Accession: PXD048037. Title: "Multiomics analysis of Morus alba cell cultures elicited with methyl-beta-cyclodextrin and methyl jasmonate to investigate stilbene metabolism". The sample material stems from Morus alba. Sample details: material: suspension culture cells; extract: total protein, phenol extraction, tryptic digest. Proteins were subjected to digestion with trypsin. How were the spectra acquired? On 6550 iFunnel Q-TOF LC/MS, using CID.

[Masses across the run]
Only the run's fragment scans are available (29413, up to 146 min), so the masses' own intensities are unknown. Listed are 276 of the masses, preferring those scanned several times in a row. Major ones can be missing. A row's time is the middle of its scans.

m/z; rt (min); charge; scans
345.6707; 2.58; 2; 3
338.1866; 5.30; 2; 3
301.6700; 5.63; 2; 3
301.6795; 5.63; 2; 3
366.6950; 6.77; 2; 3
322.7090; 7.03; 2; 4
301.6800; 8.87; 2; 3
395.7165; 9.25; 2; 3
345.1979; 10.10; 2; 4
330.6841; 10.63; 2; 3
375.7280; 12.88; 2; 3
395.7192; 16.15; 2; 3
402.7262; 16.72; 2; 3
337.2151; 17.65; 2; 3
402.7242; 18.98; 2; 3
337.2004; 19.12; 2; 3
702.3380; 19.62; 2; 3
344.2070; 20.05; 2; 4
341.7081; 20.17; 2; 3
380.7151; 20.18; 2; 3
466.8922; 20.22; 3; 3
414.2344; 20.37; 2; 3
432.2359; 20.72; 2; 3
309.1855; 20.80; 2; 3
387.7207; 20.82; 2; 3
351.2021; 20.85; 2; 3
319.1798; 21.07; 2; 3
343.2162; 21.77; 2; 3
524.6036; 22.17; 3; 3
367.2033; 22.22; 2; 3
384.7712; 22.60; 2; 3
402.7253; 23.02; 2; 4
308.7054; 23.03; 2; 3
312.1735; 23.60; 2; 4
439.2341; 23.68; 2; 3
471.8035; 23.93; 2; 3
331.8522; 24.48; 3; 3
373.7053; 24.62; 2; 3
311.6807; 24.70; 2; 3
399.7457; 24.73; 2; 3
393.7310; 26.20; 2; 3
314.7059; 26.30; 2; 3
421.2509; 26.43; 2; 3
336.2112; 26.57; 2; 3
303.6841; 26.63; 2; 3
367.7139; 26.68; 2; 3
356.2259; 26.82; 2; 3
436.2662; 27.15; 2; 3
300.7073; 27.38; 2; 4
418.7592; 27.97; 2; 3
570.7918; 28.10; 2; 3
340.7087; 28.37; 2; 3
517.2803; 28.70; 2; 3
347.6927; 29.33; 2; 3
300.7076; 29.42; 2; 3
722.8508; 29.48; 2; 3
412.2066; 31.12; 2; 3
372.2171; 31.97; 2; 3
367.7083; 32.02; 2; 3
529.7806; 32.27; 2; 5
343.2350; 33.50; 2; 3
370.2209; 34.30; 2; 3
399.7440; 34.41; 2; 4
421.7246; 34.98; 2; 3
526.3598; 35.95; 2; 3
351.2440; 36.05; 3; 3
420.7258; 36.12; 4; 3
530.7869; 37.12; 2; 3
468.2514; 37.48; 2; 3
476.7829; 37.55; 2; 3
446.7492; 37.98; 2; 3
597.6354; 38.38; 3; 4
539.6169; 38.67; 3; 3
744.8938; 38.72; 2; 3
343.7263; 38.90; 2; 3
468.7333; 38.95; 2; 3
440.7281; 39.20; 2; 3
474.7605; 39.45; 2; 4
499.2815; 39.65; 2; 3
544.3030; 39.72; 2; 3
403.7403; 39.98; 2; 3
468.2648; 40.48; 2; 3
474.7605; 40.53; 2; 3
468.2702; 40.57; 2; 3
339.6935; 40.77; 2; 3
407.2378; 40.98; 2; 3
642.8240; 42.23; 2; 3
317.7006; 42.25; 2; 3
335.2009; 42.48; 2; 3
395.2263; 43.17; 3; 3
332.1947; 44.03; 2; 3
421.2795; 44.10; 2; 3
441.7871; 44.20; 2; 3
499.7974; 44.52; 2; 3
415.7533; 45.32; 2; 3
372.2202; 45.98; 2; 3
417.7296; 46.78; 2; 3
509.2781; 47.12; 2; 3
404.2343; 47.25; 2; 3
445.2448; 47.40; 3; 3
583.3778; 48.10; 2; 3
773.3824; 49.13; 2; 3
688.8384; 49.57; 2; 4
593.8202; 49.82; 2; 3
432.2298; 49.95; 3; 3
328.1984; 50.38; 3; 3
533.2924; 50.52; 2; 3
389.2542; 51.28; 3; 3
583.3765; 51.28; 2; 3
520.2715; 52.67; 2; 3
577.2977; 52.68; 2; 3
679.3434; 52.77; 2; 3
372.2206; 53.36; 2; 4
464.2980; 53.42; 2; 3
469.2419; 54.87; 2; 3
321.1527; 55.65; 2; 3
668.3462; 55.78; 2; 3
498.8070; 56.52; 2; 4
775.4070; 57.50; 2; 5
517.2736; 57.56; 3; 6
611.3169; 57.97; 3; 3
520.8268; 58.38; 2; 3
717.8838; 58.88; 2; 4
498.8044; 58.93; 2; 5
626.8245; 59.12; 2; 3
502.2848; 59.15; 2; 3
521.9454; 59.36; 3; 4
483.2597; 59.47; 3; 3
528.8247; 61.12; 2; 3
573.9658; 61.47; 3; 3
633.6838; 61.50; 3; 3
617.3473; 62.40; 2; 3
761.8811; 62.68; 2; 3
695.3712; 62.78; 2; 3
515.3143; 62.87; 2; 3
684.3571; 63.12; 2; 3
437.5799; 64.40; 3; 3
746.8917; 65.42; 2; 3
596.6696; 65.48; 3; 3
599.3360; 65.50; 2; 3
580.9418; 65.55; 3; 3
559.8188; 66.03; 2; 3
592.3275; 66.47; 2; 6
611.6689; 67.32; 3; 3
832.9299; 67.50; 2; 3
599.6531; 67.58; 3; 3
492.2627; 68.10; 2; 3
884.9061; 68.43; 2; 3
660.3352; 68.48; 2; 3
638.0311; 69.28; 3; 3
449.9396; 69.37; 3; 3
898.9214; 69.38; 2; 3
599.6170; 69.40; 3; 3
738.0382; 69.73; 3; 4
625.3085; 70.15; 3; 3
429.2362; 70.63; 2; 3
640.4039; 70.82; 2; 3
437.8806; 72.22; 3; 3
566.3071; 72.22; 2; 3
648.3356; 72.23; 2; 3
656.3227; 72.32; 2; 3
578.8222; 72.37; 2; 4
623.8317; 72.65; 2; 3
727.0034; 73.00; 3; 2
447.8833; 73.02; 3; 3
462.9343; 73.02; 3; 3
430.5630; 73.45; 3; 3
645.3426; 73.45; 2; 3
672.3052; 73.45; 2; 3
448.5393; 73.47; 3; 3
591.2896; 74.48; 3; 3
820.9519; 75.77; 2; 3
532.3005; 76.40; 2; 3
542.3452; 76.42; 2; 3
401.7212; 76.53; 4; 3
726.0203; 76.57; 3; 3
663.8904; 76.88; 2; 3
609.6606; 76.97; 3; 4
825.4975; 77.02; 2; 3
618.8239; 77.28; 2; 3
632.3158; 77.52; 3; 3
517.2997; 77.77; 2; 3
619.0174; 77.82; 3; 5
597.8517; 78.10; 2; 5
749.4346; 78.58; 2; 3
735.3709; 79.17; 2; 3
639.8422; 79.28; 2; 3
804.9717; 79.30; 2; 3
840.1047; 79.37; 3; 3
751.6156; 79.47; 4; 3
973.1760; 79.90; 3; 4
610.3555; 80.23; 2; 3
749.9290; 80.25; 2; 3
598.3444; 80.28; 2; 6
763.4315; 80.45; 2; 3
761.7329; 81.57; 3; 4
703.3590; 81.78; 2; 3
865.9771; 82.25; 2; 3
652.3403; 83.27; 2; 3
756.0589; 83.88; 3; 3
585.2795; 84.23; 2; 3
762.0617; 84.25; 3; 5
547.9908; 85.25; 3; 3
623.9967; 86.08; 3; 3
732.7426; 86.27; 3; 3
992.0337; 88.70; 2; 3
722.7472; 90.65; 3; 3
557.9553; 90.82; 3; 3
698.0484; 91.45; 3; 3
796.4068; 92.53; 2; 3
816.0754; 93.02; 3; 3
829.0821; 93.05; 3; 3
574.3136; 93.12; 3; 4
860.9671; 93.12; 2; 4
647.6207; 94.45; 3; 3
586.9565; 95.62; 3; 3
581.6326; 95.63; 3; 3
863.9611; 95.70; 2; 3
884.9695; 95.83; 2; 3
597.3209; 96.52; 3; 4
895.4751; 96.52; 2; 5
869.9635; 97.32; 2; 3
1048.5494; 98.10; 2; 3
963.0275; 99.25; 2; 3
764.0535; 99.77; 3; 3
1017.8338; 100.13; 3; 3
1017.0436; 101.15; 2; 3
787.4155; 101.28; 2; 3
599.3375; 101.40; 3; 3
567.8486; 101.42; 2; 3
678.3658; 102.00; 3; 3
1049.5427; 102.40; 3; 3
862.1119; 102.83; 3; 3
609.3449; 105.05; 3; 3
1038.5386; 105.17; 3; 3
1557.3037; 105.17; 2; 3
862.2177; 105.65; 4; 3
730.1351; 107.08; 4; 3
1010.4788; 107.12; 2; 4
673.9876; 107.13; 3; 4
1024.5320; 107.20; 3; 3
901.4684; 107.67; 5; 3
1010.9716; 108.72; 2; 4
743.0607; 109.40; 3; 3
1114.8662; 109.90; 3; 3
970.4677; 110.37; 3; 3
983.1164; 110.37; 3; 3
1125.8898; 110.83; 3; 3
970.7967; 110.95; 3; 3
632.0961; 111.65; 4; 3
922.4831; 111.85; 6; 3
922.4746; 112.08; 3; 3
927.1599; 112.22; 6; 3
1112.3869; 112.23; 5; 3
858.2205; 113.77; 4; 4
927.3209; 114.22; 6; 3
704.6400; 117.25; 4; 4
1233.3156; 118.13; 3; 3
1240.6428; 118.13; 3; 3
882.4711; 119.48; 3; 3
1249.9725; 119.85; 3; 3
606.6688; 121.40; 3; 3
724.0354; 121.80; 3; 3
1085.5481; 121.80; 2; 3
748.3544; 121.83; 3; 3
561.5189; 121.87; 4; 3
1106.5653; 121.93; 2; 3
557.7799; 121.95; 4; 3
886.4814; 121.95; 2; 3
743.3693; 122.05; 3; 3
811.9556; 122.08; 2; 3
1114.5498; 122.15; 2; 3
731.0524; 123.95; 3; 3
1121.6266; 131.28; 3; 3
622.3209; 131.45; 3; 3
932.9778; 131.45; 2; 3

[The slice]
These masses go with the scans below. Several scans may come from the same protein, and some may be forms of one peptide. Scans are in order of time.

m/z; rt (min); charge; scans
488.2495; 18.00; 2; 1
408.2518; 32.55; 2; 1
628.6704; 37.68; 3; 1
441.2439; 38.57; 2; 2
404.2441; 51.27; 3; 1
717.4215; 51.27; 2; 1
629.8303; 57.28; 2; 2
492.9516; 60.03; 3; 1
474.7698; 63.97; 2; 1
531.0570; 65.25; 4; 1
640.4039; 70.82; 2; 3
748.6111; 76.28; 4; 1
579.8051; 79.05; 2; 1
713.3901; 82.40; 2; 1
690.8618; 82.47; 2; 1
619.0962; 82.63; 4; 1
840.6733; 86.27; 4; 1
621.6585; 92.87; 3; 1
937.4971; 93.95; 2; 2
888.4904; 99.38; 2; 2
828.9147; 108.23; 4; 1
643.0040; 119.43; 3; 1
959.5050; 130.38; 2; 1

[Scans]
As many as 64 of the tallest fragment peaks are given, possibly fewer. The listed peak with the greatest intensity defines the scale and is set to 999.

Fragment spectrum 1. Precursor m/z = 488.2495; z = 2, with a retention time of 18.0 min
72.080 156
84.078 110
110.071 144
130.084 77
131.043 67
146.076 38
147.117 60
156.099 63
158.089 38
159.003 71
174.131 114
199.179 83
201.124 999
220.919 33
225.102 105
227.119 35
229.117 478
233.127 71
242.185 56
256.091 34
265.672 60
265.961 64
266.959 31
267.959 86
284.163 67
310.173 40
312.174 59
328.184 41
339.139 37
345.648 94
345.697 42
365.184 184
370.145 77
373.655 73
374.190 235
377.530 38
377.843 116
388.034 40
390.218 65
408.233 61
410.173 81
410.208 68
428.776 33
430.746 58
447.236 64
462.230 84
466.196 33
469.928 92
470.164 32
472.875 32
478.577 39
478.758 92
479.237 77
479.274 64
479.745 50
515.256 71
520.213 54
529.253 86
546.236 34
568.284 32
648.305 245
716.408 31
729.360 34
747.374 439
Matches: {"DIVNSHYK": "85%"}
Peak identities: 310.173 is y2 +YK | 447.236 is y3 +H | 648.305 is y5 +NS | 747.374 is y6 +V | 374.190 is y6(2+) | 229.117 is b2 +DI | 328.184 is b3 +V | 529.253 is b5 +NS | 130.084 is y1-NH3 | 729.360 is y6-H2O | 365.184 is y6-H2O(2+) | 201.124 is a2 | 479.237 is parent-H2O(2+) | 339.139 is NSH internal | 72.080 is imm V | 110.071 is imm H

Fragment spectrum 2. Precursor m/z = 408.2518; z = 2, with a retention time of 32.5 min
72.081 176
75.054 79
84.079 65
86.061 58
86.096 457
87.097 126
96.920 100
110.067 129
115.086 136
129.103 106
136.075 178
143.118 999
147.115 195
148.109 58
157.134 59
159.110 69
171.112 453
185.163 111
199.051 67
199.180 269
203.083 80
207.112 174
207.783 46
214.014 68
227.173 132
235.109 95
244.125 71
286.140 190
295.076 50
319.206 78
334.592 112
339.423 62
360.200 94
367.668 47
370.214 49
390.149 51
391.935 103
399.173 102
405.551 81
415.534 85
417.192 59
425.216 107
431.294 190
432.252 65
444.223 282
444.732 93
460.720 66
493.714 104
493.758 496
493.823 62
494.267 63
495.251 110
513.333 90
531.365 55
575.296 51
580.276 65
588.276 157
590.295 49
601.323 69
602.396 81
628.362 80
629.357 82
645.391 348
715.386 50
Matches: {"GIDVIK[Carbamyl]K": "85%"}
Peak identities: 147.115 is y1 +K | 431.294 is y3 +IK[Carbamyl] | 645.391 is y5 +DV | 171.112 is b2 +GI | 286.140 is b3 +D | 129.103 is y1-H2O | 513.333 is y4-NH3 | 628.362 is y5-NH3 | 143.118 is a2 | 72.081 is imm V | 84.079 is imm K-NH3 | 86.096 is imm L/I

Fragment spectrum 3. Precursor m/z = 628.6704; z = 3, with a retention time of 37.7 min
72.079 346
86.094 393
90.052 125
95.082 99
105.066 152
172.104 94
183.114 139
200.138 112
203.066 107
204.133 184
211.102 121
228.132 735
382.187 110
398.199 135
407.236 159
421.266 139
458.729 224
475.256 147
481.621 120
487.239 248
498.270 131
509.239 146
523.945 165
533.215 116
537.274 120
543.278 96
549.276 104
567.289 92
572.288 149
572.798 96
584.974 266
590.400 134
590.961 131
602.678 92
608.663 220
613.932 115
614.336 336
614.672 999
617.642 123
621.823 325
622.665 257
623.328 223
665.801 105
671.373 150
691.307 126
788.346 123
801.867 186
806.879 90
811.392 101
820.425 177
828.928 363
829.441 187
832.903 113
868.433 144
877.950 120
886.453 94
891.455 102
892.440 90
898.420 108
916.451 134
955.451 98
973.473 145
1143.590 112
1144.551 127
Matches: {"LNSGK[Carbamyl]VVAVGPGATDRDGK": "40%"}
Peak identities: 204.133 is y2 +GK | 475.256 is y4 +RD | 916.451 is y9 | 458.729 is y9(2+) | 973.473 is y10 +G | 487.239 is y10(2+) | 1143.590 is y12 +AV | 572.288 is y12(2+) | 621.823 is y13(2+) +V | 671.373 is y14(2+) +V | 523.945 is y16(3+) +GK[Carbamyl] | 828.928 is y17(2+) +S | 228.132 is b2 +LN | 543.278 is b5 +SGK[Carbamyl] | 898.420 is y9-H2O | 955.451 is y10-H2O | 820.425 is y17-NH3(2+) | 200.138 is a2 | 622.665 is parent-H2O(3+) | 72.079 is imm V | 86.094 is imm L/I

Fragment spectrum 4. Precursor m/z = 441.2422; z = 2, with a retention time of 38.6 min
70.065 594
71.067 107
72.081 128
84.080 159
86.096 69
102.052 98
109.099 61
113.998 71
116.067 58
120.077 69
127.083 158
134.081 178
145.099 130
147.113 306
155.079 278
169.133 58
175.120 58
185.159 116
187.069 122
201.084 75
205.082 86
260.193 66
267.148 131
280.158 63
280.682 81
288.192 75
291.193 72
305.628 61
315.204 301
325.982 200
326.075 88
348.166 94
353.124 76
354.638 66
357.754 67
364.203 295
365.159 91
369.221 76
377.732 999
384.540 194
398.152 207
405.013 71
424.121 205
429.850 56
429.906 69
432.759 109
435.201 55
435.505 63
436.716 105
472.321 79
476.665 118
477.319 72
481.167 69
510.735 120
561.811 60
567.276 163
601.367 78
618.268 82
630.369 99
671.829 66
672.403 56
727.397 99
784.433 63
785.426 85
Matches: {"PGPVTDPAK": "95%"}
Peak identities: 147.113 is y1 +K | 315.204 is y3 +PA | 727.397 is y7 | 364.203 is y7(2+) | 567.276 is b6 | 70.065 is imm P | 72.081 is imm V | 84.080 is imm K-NH3 | 71.067 is imm P M+1

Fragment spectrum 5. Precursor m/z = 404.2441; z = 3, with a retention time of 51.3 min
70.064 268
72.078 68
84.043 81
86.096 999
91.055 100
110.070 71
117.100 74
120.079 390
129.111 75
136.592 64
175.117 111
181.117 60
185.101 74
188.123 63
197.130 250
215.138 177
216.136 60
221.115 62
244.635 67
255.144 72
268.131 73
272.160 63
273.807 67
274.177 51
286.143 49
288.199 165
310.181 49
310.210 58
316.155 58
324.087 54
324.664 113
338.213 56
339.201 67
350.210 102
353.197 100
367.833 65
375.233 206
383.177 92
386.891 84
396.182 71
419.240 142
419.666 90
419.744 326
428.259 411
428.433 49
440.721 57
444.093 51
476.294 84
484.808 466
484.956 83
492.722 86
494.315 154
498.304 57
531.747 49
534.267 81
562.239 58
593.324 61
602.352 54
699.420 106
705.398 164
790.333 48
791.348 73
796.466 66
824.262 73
Matches: {"EIIRPNLSIR": "90%"}
Peak identities: 175.117 is y1 +R | 288.199 is y2 +I | 375.233 is y3 +S | 188.123 is y3(2+) | 602.352 is y5 +NL | 699.420 is y6 +P | 350.210 is y6(2+) | 428.259 is y7(2+) +R | 484.808 is y8(2+) +I | 419.744 is y7-NH3(2+) | 476.294 is y8-NH3(2+) | 338.213 is b3-H2O | 494.315 is b4-H2O | 705.398 is b6-H2O | 215.138 is a2 | 70.064 is imm P | 84.043 is imm E-H2O | 86.096 is imm L/I

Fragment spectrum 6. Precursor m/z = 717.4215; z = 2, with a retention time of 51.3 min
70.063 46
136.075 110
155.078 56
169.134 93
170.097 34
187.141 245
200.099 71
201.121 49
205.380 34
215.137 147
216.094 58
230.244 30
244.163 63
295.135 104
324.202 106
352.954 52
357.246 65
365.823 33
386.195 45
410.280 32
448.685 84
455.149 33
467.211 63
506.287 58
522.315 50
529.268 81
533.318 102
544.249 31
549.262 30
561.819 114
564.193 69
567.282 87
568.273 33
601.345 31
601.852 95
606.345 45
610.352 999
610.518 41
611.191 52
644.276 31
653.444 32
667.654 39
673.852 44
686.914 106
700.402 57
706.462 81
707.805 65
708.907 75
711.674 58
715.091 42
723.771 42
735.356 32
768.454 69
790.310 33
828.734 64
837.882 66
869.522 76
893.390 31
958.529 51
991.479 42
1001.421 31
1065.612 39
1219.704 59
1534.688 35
Matches: {"TLPGPVTDPAKLPK": "99%"}
Peak identities: 244.163 is y2 +PK | 357.246 is y3 +L | 653.444 is y6 +PAK | 768.454 is y7 +D | 869.522 is y8 +T | 1065.612 is y10 +PV | 533.318 is y10(2+) | 561.819 is y11(2+) +G | 1219.704 is y12 +P | 610.352 is y12(2+) | 215.137 is b2 +TL | 601.345 is y12-H2O(2+) | 601.852 is y12-NH3(2+) | 187.141 is a2 | 708.907 is parent-NH3(2+) | 201.121 is VT internal | 70.063 is imm P

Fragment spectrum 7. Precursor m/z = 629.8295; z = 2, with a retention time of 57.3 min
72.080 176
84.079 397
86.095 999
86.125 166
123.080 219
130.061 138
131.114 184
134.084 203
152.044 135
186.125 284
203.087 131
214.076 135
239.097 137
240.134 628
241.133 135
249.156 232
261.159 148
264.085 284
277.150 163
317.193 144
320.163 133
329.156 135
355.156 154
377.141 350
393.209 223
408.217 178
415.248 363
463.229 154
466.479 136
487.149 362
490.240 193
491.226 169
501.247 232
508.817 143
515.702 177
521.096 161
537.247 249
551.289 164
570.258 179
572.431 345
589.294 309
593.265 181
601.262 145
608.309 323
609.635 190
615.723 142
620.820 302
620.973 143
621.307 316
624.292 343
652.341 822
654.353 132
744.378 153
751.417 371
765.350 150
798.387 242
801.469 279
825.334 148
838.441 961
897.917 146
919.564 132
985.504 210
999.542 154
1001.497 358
Matches: {"GSIYSVTFSAAR": "99%"}
Peak identities: 317.193 is y3 +AAR | 551.289 is y5 +FS | 652.341 is y6 +T | 751.417 is y7 +V | 838.441 is y8 +S | 1001.497 is y9 +Y | 501.247 is y9(2+) | 240.134 is b3-H2O | 589.294 is b6-H2O | 620.820 is parent-H2O(2+) | 621.307 is parent-NH3(2+) | 72.080 is imm V | 86.095 is imm L/I

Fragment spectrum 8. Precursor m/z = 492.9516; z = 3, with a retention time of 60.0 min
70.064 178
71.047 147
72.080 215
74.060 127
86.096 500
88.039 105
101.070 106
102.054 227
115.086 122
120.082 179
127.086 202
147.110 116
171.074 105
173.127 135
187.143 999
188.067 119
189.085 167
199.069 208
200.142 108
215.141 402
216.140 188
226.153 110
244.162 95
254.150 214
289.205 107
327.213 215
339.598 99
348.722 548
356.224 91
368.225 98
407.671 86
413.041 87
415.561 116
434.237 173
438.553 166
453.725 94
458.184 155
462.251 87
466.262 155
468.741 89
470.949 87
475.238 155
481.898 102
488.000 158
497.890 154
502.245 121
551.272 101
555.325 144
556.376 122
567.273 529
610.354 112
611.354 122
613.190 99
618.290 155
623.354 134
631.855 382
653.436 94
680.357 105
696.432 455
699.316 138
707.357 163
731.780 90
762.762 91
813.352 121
Matches: {"TLPGPVTDPAK[Carbamyl]LPK": "15%", "TLPGPVTDPAKLPK[Carbamyl]": "15%"}
Too few site-determining ions to place the modification firmly.
Peak identities (best match): 147.110 is y1 +K | 74.060 is y1(2+) | 244.162 is y2 +P | 696.432 is y6 | 348.722 is y6(2+) | 631.855 is y12(2+) | 215.141 is b2 +TL | 466.262 is b5 +PGP | 226.153 is y2-H2O | 623.354 is y12-NH3(2+) | 187.143 is a2 | 254.150 is GPV internal | 567.273 is PGPVTD internal | 70.064 is imm P | 72.080 is imm V | 86.096 is imm L/I | 88.039 is imm D

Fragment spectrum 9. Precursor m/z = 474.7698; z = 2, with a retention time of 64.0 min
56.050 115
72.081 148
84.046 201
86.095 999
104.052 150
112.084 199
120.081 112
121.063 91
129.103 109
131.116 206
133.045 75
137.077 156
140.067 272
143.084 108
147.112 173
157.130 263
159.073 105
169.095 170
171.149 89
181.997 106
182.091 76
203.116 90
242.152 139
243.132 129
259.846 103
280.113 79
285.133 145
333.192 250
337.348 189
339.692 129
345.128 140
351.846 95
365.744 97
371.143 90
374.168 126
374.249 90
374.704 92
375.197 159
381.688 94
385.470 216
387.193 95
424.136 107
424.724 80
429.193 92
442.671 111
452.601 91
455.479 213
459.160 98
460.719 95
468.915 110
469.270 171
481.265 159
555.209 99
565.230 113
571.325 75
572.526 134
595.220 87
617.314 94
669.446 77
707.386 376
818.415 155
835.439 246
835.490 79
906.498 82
Matches: {"LQNLFWK": "98%"}
Peak identities: 147.112 is y1 +K | 333.192 is y2 +W | 707.386 is y5 +NLF | 835.439 is y6 +Q | 242.152 is b2 +LQ | 469.270 is b4 +NL | 129.103 is y1-H2O | 818.415 is y6-NH3 | 86.095 is imm L/I | 120.081 is imm F

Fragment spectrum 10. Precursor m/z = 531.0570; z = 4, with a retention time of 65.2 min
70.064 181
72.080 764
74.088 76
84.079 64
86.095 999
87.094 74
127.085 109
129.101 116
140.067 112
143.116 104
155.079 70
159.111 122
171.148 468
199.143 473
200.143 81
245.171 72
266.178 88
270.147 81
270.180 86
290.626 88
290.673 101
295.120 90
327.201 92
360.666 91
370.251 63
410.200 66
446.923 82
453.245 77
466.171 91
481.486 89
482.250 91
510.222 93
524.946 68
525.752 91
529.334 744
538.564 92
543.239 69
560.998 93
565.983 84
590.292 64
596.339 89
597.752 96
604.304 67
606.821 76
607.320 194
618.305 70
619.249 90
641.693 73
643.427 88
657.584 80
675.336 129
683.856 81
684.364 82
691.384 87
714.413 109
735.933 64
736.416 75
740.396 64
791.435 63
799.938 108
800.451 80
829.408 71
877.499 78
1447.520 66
Matches: none found

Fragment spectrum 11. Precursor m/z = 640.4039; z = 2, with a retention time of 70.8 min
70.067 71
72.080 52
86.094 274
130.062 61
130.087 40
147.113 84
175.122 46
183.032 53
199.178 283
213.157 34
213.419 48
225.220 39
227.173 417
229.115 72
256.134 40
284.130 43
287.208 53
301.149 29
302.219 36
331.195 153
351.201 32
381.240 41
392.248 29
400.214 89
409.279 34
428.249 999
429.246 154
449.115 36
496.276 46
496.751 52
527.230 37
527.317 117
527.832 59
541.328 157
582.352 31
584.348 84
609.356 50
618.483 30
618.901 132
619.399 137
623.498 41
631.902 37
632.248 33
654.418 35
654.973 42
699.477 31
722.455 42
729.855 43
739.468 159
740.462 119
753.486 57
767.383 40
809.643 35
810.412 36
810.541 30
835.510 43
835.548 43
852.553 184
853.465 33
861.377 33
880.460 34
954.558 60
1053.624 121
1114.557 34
Matches: {"ILVEK[Carbamyl]ILPPSK": "85%"}
Peak identities: 147.113 is y1 +K | 331.195 is y3 +PS | 428.249 is y4 +P | 541.328 is y5 +L | 654.418 is y6 +I | 954.558 is y8 +EK[Carbamyl] | 1053.624 is y9 +V | 527.317 is y9(2+) | 227.173 is b2 +IL | 739.468 is b6 | 852.553 is b7 +L | 130.087 is y1-NH3 | 609.356 is b5-NH3 | 199.178 is a2 | 213.157 is LV internal | 229.115 is VE internal | 301.149 is EK[Carbamyl] internal | 400.214 is VEK[Carbamyl] internal | 70.067 is imm P | 72.080 is imm V | 86.094 is imm L/I

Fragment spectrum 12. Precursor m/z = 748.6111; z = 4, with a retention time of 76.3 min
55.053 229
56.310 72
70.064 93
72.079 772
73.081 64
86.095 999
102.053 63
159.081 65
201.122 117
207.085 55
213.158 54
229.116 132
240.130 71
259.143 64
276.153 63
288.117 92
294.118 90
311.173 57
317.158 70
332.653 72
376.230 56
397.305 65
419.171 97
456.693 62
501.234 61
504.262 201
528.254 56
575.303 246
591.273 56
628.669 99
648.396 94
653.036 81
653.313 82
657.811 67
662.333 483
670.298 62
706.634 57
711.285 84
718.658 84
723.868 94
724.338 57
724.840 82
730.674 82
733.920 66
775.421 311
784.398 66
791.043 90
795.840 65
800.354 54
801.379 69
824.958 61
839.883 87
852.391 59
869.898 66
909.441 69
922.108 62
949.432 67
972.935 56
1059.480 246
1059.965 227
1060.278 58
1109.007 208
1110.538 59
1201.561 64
Matches: unknown

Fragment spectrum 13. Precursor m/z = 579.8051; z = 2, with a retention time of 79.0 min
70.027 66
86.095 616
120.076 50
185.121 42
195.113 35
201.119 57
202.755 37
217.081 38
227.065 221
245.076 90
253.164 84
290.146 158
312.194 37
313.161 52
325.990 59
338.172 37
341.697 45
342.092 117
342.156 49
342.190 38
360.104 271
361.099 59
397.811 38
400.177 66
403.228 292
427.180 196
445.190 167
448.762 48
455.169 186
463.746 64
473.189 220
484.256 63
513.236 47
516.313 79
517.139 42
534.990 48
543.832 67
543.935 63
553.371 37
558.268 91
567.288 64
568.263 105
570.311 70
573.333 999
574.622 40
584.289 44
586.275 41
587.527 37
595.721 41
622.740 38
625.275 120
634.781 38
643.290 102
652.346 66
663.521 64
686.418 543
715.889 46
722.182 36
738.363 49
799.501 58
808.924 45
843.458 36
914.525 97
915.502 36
Matches: {"EDDILGILRD": "99%"}
Peak identities: 290.146 is y2 +RD | 403.228 is y3 +L | 516.313 is y4 +I | 573.333 is y5 +G | 686.418 is y6 +L | 799.501 is y7 +I | 914.525 is y8 +D | 245.076 is b2 +ED | 360.104 is b3 +D | 473.189 is b4 +I | 586.275 is b5 +L | 643.290 is b6 +G | 448.762 is y8-H2O(2+) | 227.065 is b2-H2O | 342.092 is b3-H2O | 568.263 is b5-H2O | 625.275 is b6-H2O | 738.363 is b7-H2O | 217.081 is a2 | 445.190 is a4 | 86.095 is imm L/I

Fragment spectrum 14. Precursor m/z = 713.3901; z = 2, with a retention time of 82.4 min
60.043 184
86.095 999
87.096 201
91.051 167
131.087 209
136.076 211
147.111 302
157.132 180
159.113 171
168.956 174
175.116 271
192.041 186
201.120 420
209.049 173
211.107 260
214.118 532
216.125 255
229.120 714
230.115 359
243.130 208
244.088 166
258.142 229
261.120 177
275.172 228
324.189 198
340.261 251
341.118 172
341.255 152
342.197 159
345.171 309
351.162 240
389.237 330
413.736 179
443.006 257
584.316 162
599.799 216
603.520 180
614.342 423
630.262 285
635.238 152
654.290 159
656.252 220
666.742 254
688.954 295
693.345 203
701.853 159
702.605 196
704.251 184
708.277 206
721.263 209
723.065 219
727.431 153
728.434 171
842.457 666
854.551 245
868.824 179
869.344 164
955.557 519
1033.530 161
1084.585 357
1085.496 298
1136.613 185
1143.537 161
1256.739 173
Matches: {"EVLELDLPELQK": "90%"}
Peak identities: 147.111 is y1 +K | 275.172 is y2 +Q | 614.342 is y5 +PEL | 727.431 is y6 +L | 842.457 is y7 +D | 955.557 is y8 +L | 1084.585 is y9 +E | 229.120 is b2 +EV | 342.197 is b3 +L | 584.316 is b5 +EL | 258.142 is y2-NH3 | 211.107 is b2-H2O | 324.189 is b3-H2O | 201.120 is a2 | 86.095 is imm L/I

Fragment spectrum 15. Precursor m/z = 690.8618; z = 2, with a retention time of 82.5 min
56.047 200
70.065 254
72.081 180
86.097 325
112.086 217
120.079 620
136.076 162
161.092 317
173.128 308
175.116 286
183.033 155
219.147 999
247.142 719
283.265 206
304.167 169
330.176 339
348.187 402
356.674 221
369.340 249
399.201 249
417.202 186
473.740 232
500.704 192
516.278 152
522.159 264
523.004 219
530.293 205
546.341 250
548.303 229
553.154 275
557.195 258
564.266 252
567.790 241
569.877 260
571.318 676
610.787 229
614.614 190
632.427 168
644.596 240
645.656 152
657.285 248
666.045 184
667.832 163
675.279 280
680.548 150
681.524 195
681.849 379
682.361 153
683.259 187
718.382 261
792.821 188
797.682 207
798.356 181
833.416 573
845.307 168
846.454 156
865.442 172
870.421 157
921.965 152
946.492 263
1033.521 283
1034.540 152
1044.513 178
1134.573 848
Matches: {"FVTSLDFPLADR": "99%"}
Peak identities: 175.116 is y1 +R | 571.318 is y5 | 718.382 is y6 +F | 833.416 is y7 +D | 417.202 is y7(2+) | 946.492 is y8 +L | 1033.521 is y9 +S | 1134.573 is y10 +T | 567.790 is y10(2+) | 247.142 is b2 +FV | 348.187 is b3 +T | 548.303 is b5 +SL | 330.176 is b3-H2O | 530.293 is b5-H2O | 219.147 is a2 | 681.849 is parent-H2O(2+) | 70.065 is imm P | 72.081 is imm V | 86.097 is imm L/I | 112.086 is imm R-NH3 | 120.079 is imm F

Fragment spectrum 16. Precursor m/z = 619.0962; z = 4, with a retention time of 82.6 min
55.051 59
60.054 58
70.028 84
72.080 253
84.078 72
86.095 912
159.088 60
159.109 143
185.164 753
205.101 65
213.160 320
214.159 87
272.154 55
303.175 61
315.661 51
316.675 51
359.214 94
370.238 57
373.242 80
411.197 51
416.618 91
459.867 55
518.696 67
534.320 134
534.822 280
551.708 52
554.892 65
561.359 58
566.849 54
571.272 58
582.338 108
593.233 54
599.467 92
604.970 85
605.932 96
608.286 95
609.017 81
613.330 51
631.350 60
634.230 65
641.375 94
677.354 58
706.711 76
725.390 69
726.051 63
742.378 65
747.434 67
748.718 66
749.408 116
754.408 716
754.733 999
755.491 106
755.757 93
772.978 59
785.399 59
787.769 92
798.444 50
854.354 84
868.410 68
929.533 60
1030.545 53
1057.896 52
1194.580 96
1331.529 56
Matches: {"LVSGGSDNHLVLVDLRPLGIDGAR": "90%"}
Peak identities: 303.175 is y3 +GAR | 798.444 is y8 | 534.320 is y10(2+) +LR | 641.375 is y12(2+) +VD | 747.434 is y14(2+) +VL | 929.533 is y17(2+) +NHL | 725.390 is y21(3+) | 754.408 is y22(3+) +S | 213.160 is b2 +LV | 571.272 is y6-NH3 | 185.164 is a2 | 72.080 is imm V | 86.095 is imm L/I

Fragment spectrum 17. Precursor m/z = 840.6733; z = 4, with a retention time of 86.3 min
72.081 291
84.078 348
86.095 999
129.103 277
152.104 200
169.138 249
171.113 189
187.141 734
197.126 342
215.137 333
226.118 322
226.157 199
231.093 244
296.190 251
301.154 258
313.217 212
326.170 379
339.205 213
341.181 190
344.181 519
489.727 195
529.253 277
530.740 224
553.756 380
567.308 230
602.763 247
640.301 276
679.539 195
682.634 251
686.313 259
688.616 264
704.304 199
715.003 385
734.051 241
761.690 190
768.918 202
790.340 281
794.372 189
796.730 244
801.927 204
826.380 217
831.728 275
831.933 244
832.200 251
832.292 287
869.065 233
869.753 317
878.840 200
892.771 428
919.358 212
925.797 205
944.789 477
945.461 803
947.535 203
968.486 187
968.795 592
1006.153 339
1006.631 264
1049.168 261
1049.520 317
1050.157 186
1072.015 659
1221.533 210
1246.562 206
Matches: {"ITEIAGVALSFDPKPIQGDWN[Deamidated]GAGAHTNYSTK": "85%"}
Peak identities: 489.727 is y9(2+) | 1049.520 is y10 +A | 553.756 is y11(2+) +G | 1221.533 is y12 +N[Deamidated] | 704.304 is y13(2+) +W | 790.340 is y15(2+) +GD | 1072.015 is y20(2+) | 715.003 is y20(3+) | 1246.562 is y23(2+) +SFD | 869.065 is y24(3+) +L | 892.771 is y25(3+) +A | 925.797 is y26(3+) +V | 944.789 is y27(3+) +G | 968.486 is y28(3+) +A | 1006.153 is y29(3+) +I | 1049.168 is y30(3+) +E | 215.137 is b2 +IT | 344.181 is b3 +E | 602.763 is y12-NH3(2+) | 197.126 is b2-H2O | 326.170 is b3-H2O | 567.308 is b6-H2O | 187.141 is a2 | 231.093 is TE internal | 341.181 is DPK internal | 72.081 is imm V | 84.078 is imm K-NH3 | 86.095 is imm L/I

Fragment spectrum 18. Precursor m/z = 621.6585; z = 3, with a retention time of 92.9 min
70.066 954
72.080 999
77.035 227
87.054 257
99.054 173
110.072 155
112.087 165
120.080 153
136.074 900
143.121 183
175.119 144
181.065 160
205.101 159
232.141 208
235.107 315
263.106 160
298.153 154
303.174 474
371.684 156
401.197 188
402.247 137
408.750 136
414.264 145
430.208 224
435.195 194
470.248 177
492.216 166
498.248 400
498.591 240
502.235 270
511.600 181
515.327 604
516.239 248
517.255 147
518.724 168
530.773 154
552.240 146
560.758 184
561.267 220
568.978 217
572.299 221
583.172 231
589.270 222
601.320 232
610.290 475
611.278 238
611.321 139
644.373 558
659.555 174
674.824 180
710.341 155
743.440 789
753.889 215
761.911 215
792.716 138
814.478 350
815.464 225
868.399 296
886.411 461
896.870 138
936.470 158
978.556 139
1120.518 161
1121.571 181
Matches: {"HFNVPFGSYAVELVAGR": "99%"}
Peak identities: 175.119 is y1 +R | 232.141 is y2 +G | 303.174 is y3 +A | 402.247 is y4 +V | 515.327 is y5 +L | 644.373 is y6 +E | 743.440 is y7 +V | 814.478 is y8 +A | 498.248 is b4 | 298.153 is b5(2+) +P | 371.684 is b6(2+) +F | 886.411 is b8 +GS | 1120.518 is b10 +YA | 560.758 is b10(2+) | 610.290 is b11(2+) +V | 674.824 is b12(2+) +E | 868.399 is b8-H2O | 435.195 is b8-NH3(2+) | 516.239 is b9-H2O(2+) | 552.240 is b10-NH3(2+) | 470.248 is a4 | 235.107 is YA internal | 70.066 is imm P | 72.080 is imm V | 87.054 is imm N | 110.072 is imm H | 112.087 is imm R-NH3 | 120.080 is imm F | 136.074 is imm Y

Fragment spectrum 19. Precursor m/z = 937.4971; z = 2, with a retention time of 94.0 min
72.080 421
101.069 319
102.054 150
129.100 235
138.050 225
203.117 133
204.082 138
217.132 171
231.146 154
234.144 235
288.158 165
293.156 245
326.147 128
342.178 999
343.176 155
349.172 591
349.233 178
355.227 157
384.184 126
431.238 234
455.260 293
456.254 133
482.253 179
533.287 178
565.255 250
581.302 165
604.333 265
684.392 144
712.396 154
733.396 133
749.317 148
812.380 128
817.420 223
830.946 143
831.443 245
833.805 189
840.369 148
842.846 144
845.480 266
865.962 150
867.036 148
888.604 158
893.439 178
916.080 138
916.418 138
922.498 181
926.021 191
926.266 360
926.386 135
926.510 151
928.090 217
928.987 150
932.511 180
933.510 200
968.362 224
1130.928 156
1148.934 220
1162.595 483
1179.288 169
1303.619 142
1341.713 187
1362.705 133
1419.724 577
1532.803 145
Matches: not identified

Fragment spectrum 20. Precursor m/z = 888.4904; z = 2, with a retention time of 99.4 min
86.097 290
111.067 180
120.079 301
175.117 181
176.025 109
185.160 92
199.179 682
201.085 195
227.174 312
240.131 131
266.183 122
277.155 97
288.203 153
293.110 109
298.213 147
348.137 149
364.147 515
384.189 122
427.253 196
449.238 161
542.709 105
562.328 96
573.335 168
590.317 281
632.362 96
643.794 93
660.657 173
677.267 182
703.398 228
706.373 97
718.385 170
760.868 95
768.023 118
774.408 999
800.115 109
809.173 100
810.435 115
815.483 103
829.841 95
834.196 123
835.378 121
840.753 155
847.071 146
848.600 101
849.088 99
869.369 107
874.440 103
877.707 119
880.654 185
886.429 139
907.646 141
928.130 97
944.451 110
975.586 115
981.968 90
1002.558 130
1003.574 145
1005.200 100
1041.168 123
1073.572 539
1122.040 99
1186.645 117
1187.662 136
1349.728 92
Matches: {"IIAEYIWIGGSGLDLR": "99%"}
Peak identities: 175.117 is y1 +R | 288.203 is y2 +L | 573.335 is y5 +GLD | 774.408 is y8 +GGS | 1073.572 is y10 +WI | 1186.645 is y11 +I | 1349.728 is y12 +Y | 227.174 is b2 +II | 298.213 is b3 +A | 427.253 is b4 +E | 590.317 is b5 +Y | 703.398 is b6 +I | 1002.558 is b8 +WI | 199.179 is a2 | 201.085 is AE internal | 277.155 is YI internal | 293.110 is EY internal | 364.147 is AEY internal | 86.097 is imm L/I

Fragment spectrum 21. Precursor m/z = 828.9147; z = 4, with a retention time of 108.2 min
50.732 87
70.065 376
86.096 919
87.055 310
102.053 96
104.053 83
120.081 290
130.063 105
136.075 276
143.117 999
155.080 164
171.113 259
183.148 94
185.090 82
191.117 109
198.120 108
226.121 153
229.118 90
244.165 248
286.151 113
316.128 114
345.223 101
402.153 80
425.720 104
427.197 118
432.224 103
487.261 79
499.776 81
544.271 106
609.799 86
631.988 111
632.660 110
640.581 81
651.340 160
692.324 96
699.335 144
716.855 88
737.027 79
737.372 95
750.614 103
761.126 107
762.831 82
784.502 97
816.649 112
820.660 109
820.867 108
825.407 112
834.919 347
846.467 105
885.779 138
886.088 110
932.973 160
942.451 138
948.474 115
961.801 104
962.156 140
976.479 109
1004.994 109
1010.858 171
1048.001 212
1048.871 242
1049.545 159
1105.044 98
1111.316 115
Matches: {"WEIDGLVEYISGGPQPGGMYFAVAHGVHAVR": "90%"}
Peak identities: 345.223 is y3 +AVR | 846.467 is y8 | 834.919 is y16(2+) | 631.988 is y18(3+) +PQ | 1048.001 is y21(2+) +SGG | 316.128 is b2 +WE | 942.451 is b8 | 70.065 is imm P | 86.096 is imm L/I | 102.053 is imm E | 104.053 is imm M | 120.081 is imm F | 136.075 is imm Y

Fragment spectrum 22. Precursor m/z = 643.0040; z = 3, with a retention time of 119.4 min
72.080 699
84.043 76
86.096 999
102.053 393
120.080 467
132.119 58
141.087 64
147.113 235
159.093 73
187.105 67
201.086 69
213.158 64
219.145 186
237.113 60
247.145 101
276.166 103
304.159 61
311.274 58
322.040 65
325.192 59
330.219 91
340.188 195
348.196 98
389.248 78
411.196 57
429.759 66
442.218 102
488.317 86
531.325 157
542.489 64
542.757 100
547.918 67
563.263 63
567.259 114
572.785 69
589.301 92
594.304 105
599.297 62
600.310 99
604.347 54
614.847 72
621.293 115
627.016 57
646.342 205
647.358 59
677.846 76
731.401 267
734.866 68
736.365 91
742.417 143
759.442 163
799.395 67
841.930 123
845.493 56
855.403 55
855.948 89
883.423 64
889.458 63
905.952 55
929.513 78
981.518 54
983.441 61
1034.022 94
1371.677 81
Matches: {"FVADGVFFAELNEVLTR": "99%"}
Peak identities: 276.166 is y2 +TR | 389.248 is y3 +L | 488.317 is y4 +V | 731.401 is y6 +NE | 247.145 is b2 +FV | 589.301 is b6 | 736.365 is b7 +F | 883.423 is b8 +F | 219.145 is a2 | 201.086 is AE internal | 213.158 is VL internal | 72.080 is imm V | 84.043 is imm E-H2O | 86.096 is imm L/I | 102.053 is imm E | 120.080 is imm F

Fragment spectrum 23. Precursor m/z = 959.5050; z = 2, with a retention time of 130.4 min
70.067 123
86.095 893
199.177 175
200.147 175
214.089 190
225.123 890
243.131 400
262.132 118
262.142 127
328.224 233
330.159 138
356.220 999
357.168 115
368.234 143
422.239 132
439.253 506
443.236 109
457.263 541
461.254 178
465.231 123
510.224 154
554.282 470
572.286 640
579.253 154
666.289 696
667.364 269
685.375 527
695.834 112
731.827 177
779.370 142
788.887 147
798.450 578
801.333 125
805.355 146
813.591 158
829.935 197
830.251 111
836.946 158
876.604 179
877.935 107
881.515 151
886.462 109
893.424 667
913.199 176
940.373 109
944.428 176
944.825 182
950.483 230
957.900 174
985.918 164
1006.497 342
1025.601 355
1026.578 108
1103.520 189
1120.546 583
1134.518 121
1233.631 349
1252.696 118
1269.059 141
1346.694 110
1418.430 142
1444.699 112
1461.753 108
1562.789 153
Matches: {"[Acetyl]-SLLTDLLNLNLSDTTDK": "99%"}
Peak identities: 262.142 is y2 +DK | 579.253 is y5 +DTT | 666.289 is y6 +S | 779.370 is y7 +L | 893.424 is y8 +N | 1006.497 is y9 +L | 1120.546 is y10 +N | 1233.631 is y11 +L | 1346.694 is y12 +L | 1461.753 is y13 +D | 1562.789 is y14 +T | 243.131 is b2 +[Acetyl]-SL | 356.220 is b3 +L | 457.263 is b4 +T | 572.286 is b5 +D | 685.375 is b6 +L | 798.450 is b7 +L | 1025.601 is b9 +NL | 1252.696 is b11 +NL | 1103.520 is y10-NH3 | 1444.699 is y13-NH3 | 829.935 is y15-NH3(2+) | 886.462 is y16-NH3(2+) | 225.123 is b2-H2O | 439.253 is b4-H2O | 554.282 is b5-H2O | 667.364 is b6-H2O | 328.224 is a3 | 950.483 is parent-H2O(2+) | 86.095 is imm L/I

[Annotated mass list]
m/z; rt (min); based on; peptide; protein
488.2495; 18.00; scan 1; DIVNSHYK; Glutamine synthetase (W9SNP7)
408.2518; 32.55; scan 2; GIDVIK[Carbamyl]K; Glutamine synthetase (W9SNP7)
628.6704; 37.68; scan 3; LNSGK[Carbamyl]VVAVGPGATDRDGK (only a guess); Protein groES (W9R2W1), if the peptide is right
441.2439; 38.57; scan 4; PGPVTDPAK; Glutamine synthetase (W9SNP7)
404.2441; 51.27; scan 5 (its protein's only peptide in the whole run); EIIRPNLSIR; Protein LIKE COV 2 (W9R2C0) (rests on one peptide)
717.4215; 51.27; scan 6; TLPGPVTDPAKLPK; Glutamine synthetase (W9SNP7)
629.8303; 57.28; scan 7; GSIYSVTFSAAR; DUF642 domain-containing protein (W9S6P4)
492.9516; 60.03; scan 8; TLPGPVTDPAK[Carbamyl]LPK (only a guess); Glutamine synthetase (W9SNP7), if the peptide is right
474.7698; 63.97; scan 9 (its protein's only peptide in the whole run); LQNLFWK; Expp1 protein (W9RVJ9) (rests on one peptide)
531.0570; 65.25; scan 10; no label; -
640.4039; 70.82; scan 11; ILVEK[Carbamyl]ILPPSK; Protein groES (W9R2W1)
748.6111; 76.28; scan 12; no label; -
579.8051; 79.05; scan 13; EDDILGILRD; Protein groES (W9R2W1)
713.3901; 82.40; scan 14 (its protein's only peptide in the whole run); EVLELDLPELQK; Ornithine aminotransferase (W9QV49) (rests on one peptide)
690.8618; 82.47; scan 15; FVTSLDFPLADR; Serine hydroxymethyltransferase (W9SNS7)
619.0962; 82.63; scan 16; LVSGGSDNHLVLVDLRPLGIDGAR; Serine hydroxymethyltransferase (W9SNS7)
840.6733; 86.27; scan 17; ITEIAGVALSFDPKPIQGDWN[Deamidated]GAGAHTNYSTK; Glutamine synthetase (W9SNP7)
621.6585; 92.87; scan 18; HFNVPFGSYAVELVAGR; DUF642 domain-containing protein (W9RT32)
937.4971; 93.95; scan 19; no label; -
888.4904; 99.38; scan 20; IIAEYIWIGGSGLDLR; Glutamine synthetase (W9SNP7)
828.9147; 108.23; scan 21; WEIDGLVEYISGGPQPGGMYFAVAHGVHAVR; DUF642 domain-containing protein (W9RT32)
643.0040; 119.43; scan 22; FVADGVFFAELNEVLTR; 40S ribosomal protein S3-3 (W9QJX2)
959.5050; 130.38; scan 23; [Acetyl]-SLLTDLLNLNLSDTTDK; Glutamine synthetase (W9SNP7)

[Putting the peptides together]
- Scans 1, 2, 4, 6, 17, 20 and 23: 7 peptides of Glutamine synthetase (L484_001109, W9SNP7, Morus notabilis). These scans cover residues 2-34, 39-52, 170-177, 224-255 and 262-268 of its 327 residues. Scan 8 may belong here too.
- Scans 11 and 13: 2 peptides of Protein groES (L484_013551, W9R2W1, Morus notabilis). These scans cover residues 12-22 and 88-97 of its 97 residues. Scan 3 may belong here too.
- Scans 15 and 16: 2 peptides of Serine hydroxymethyltransferase (L484_004124, W9SNS7, Morus notabilis). These scans cover residues 385-408 and 486-497 of its 517 residues.
- Scans 18 and 21: 2 peptides of DUF642 domain-containing protein (L484_003208, W9RT32, Morus notabilis). These scans cover residues 66-96 and 255-271 of its 376 residues.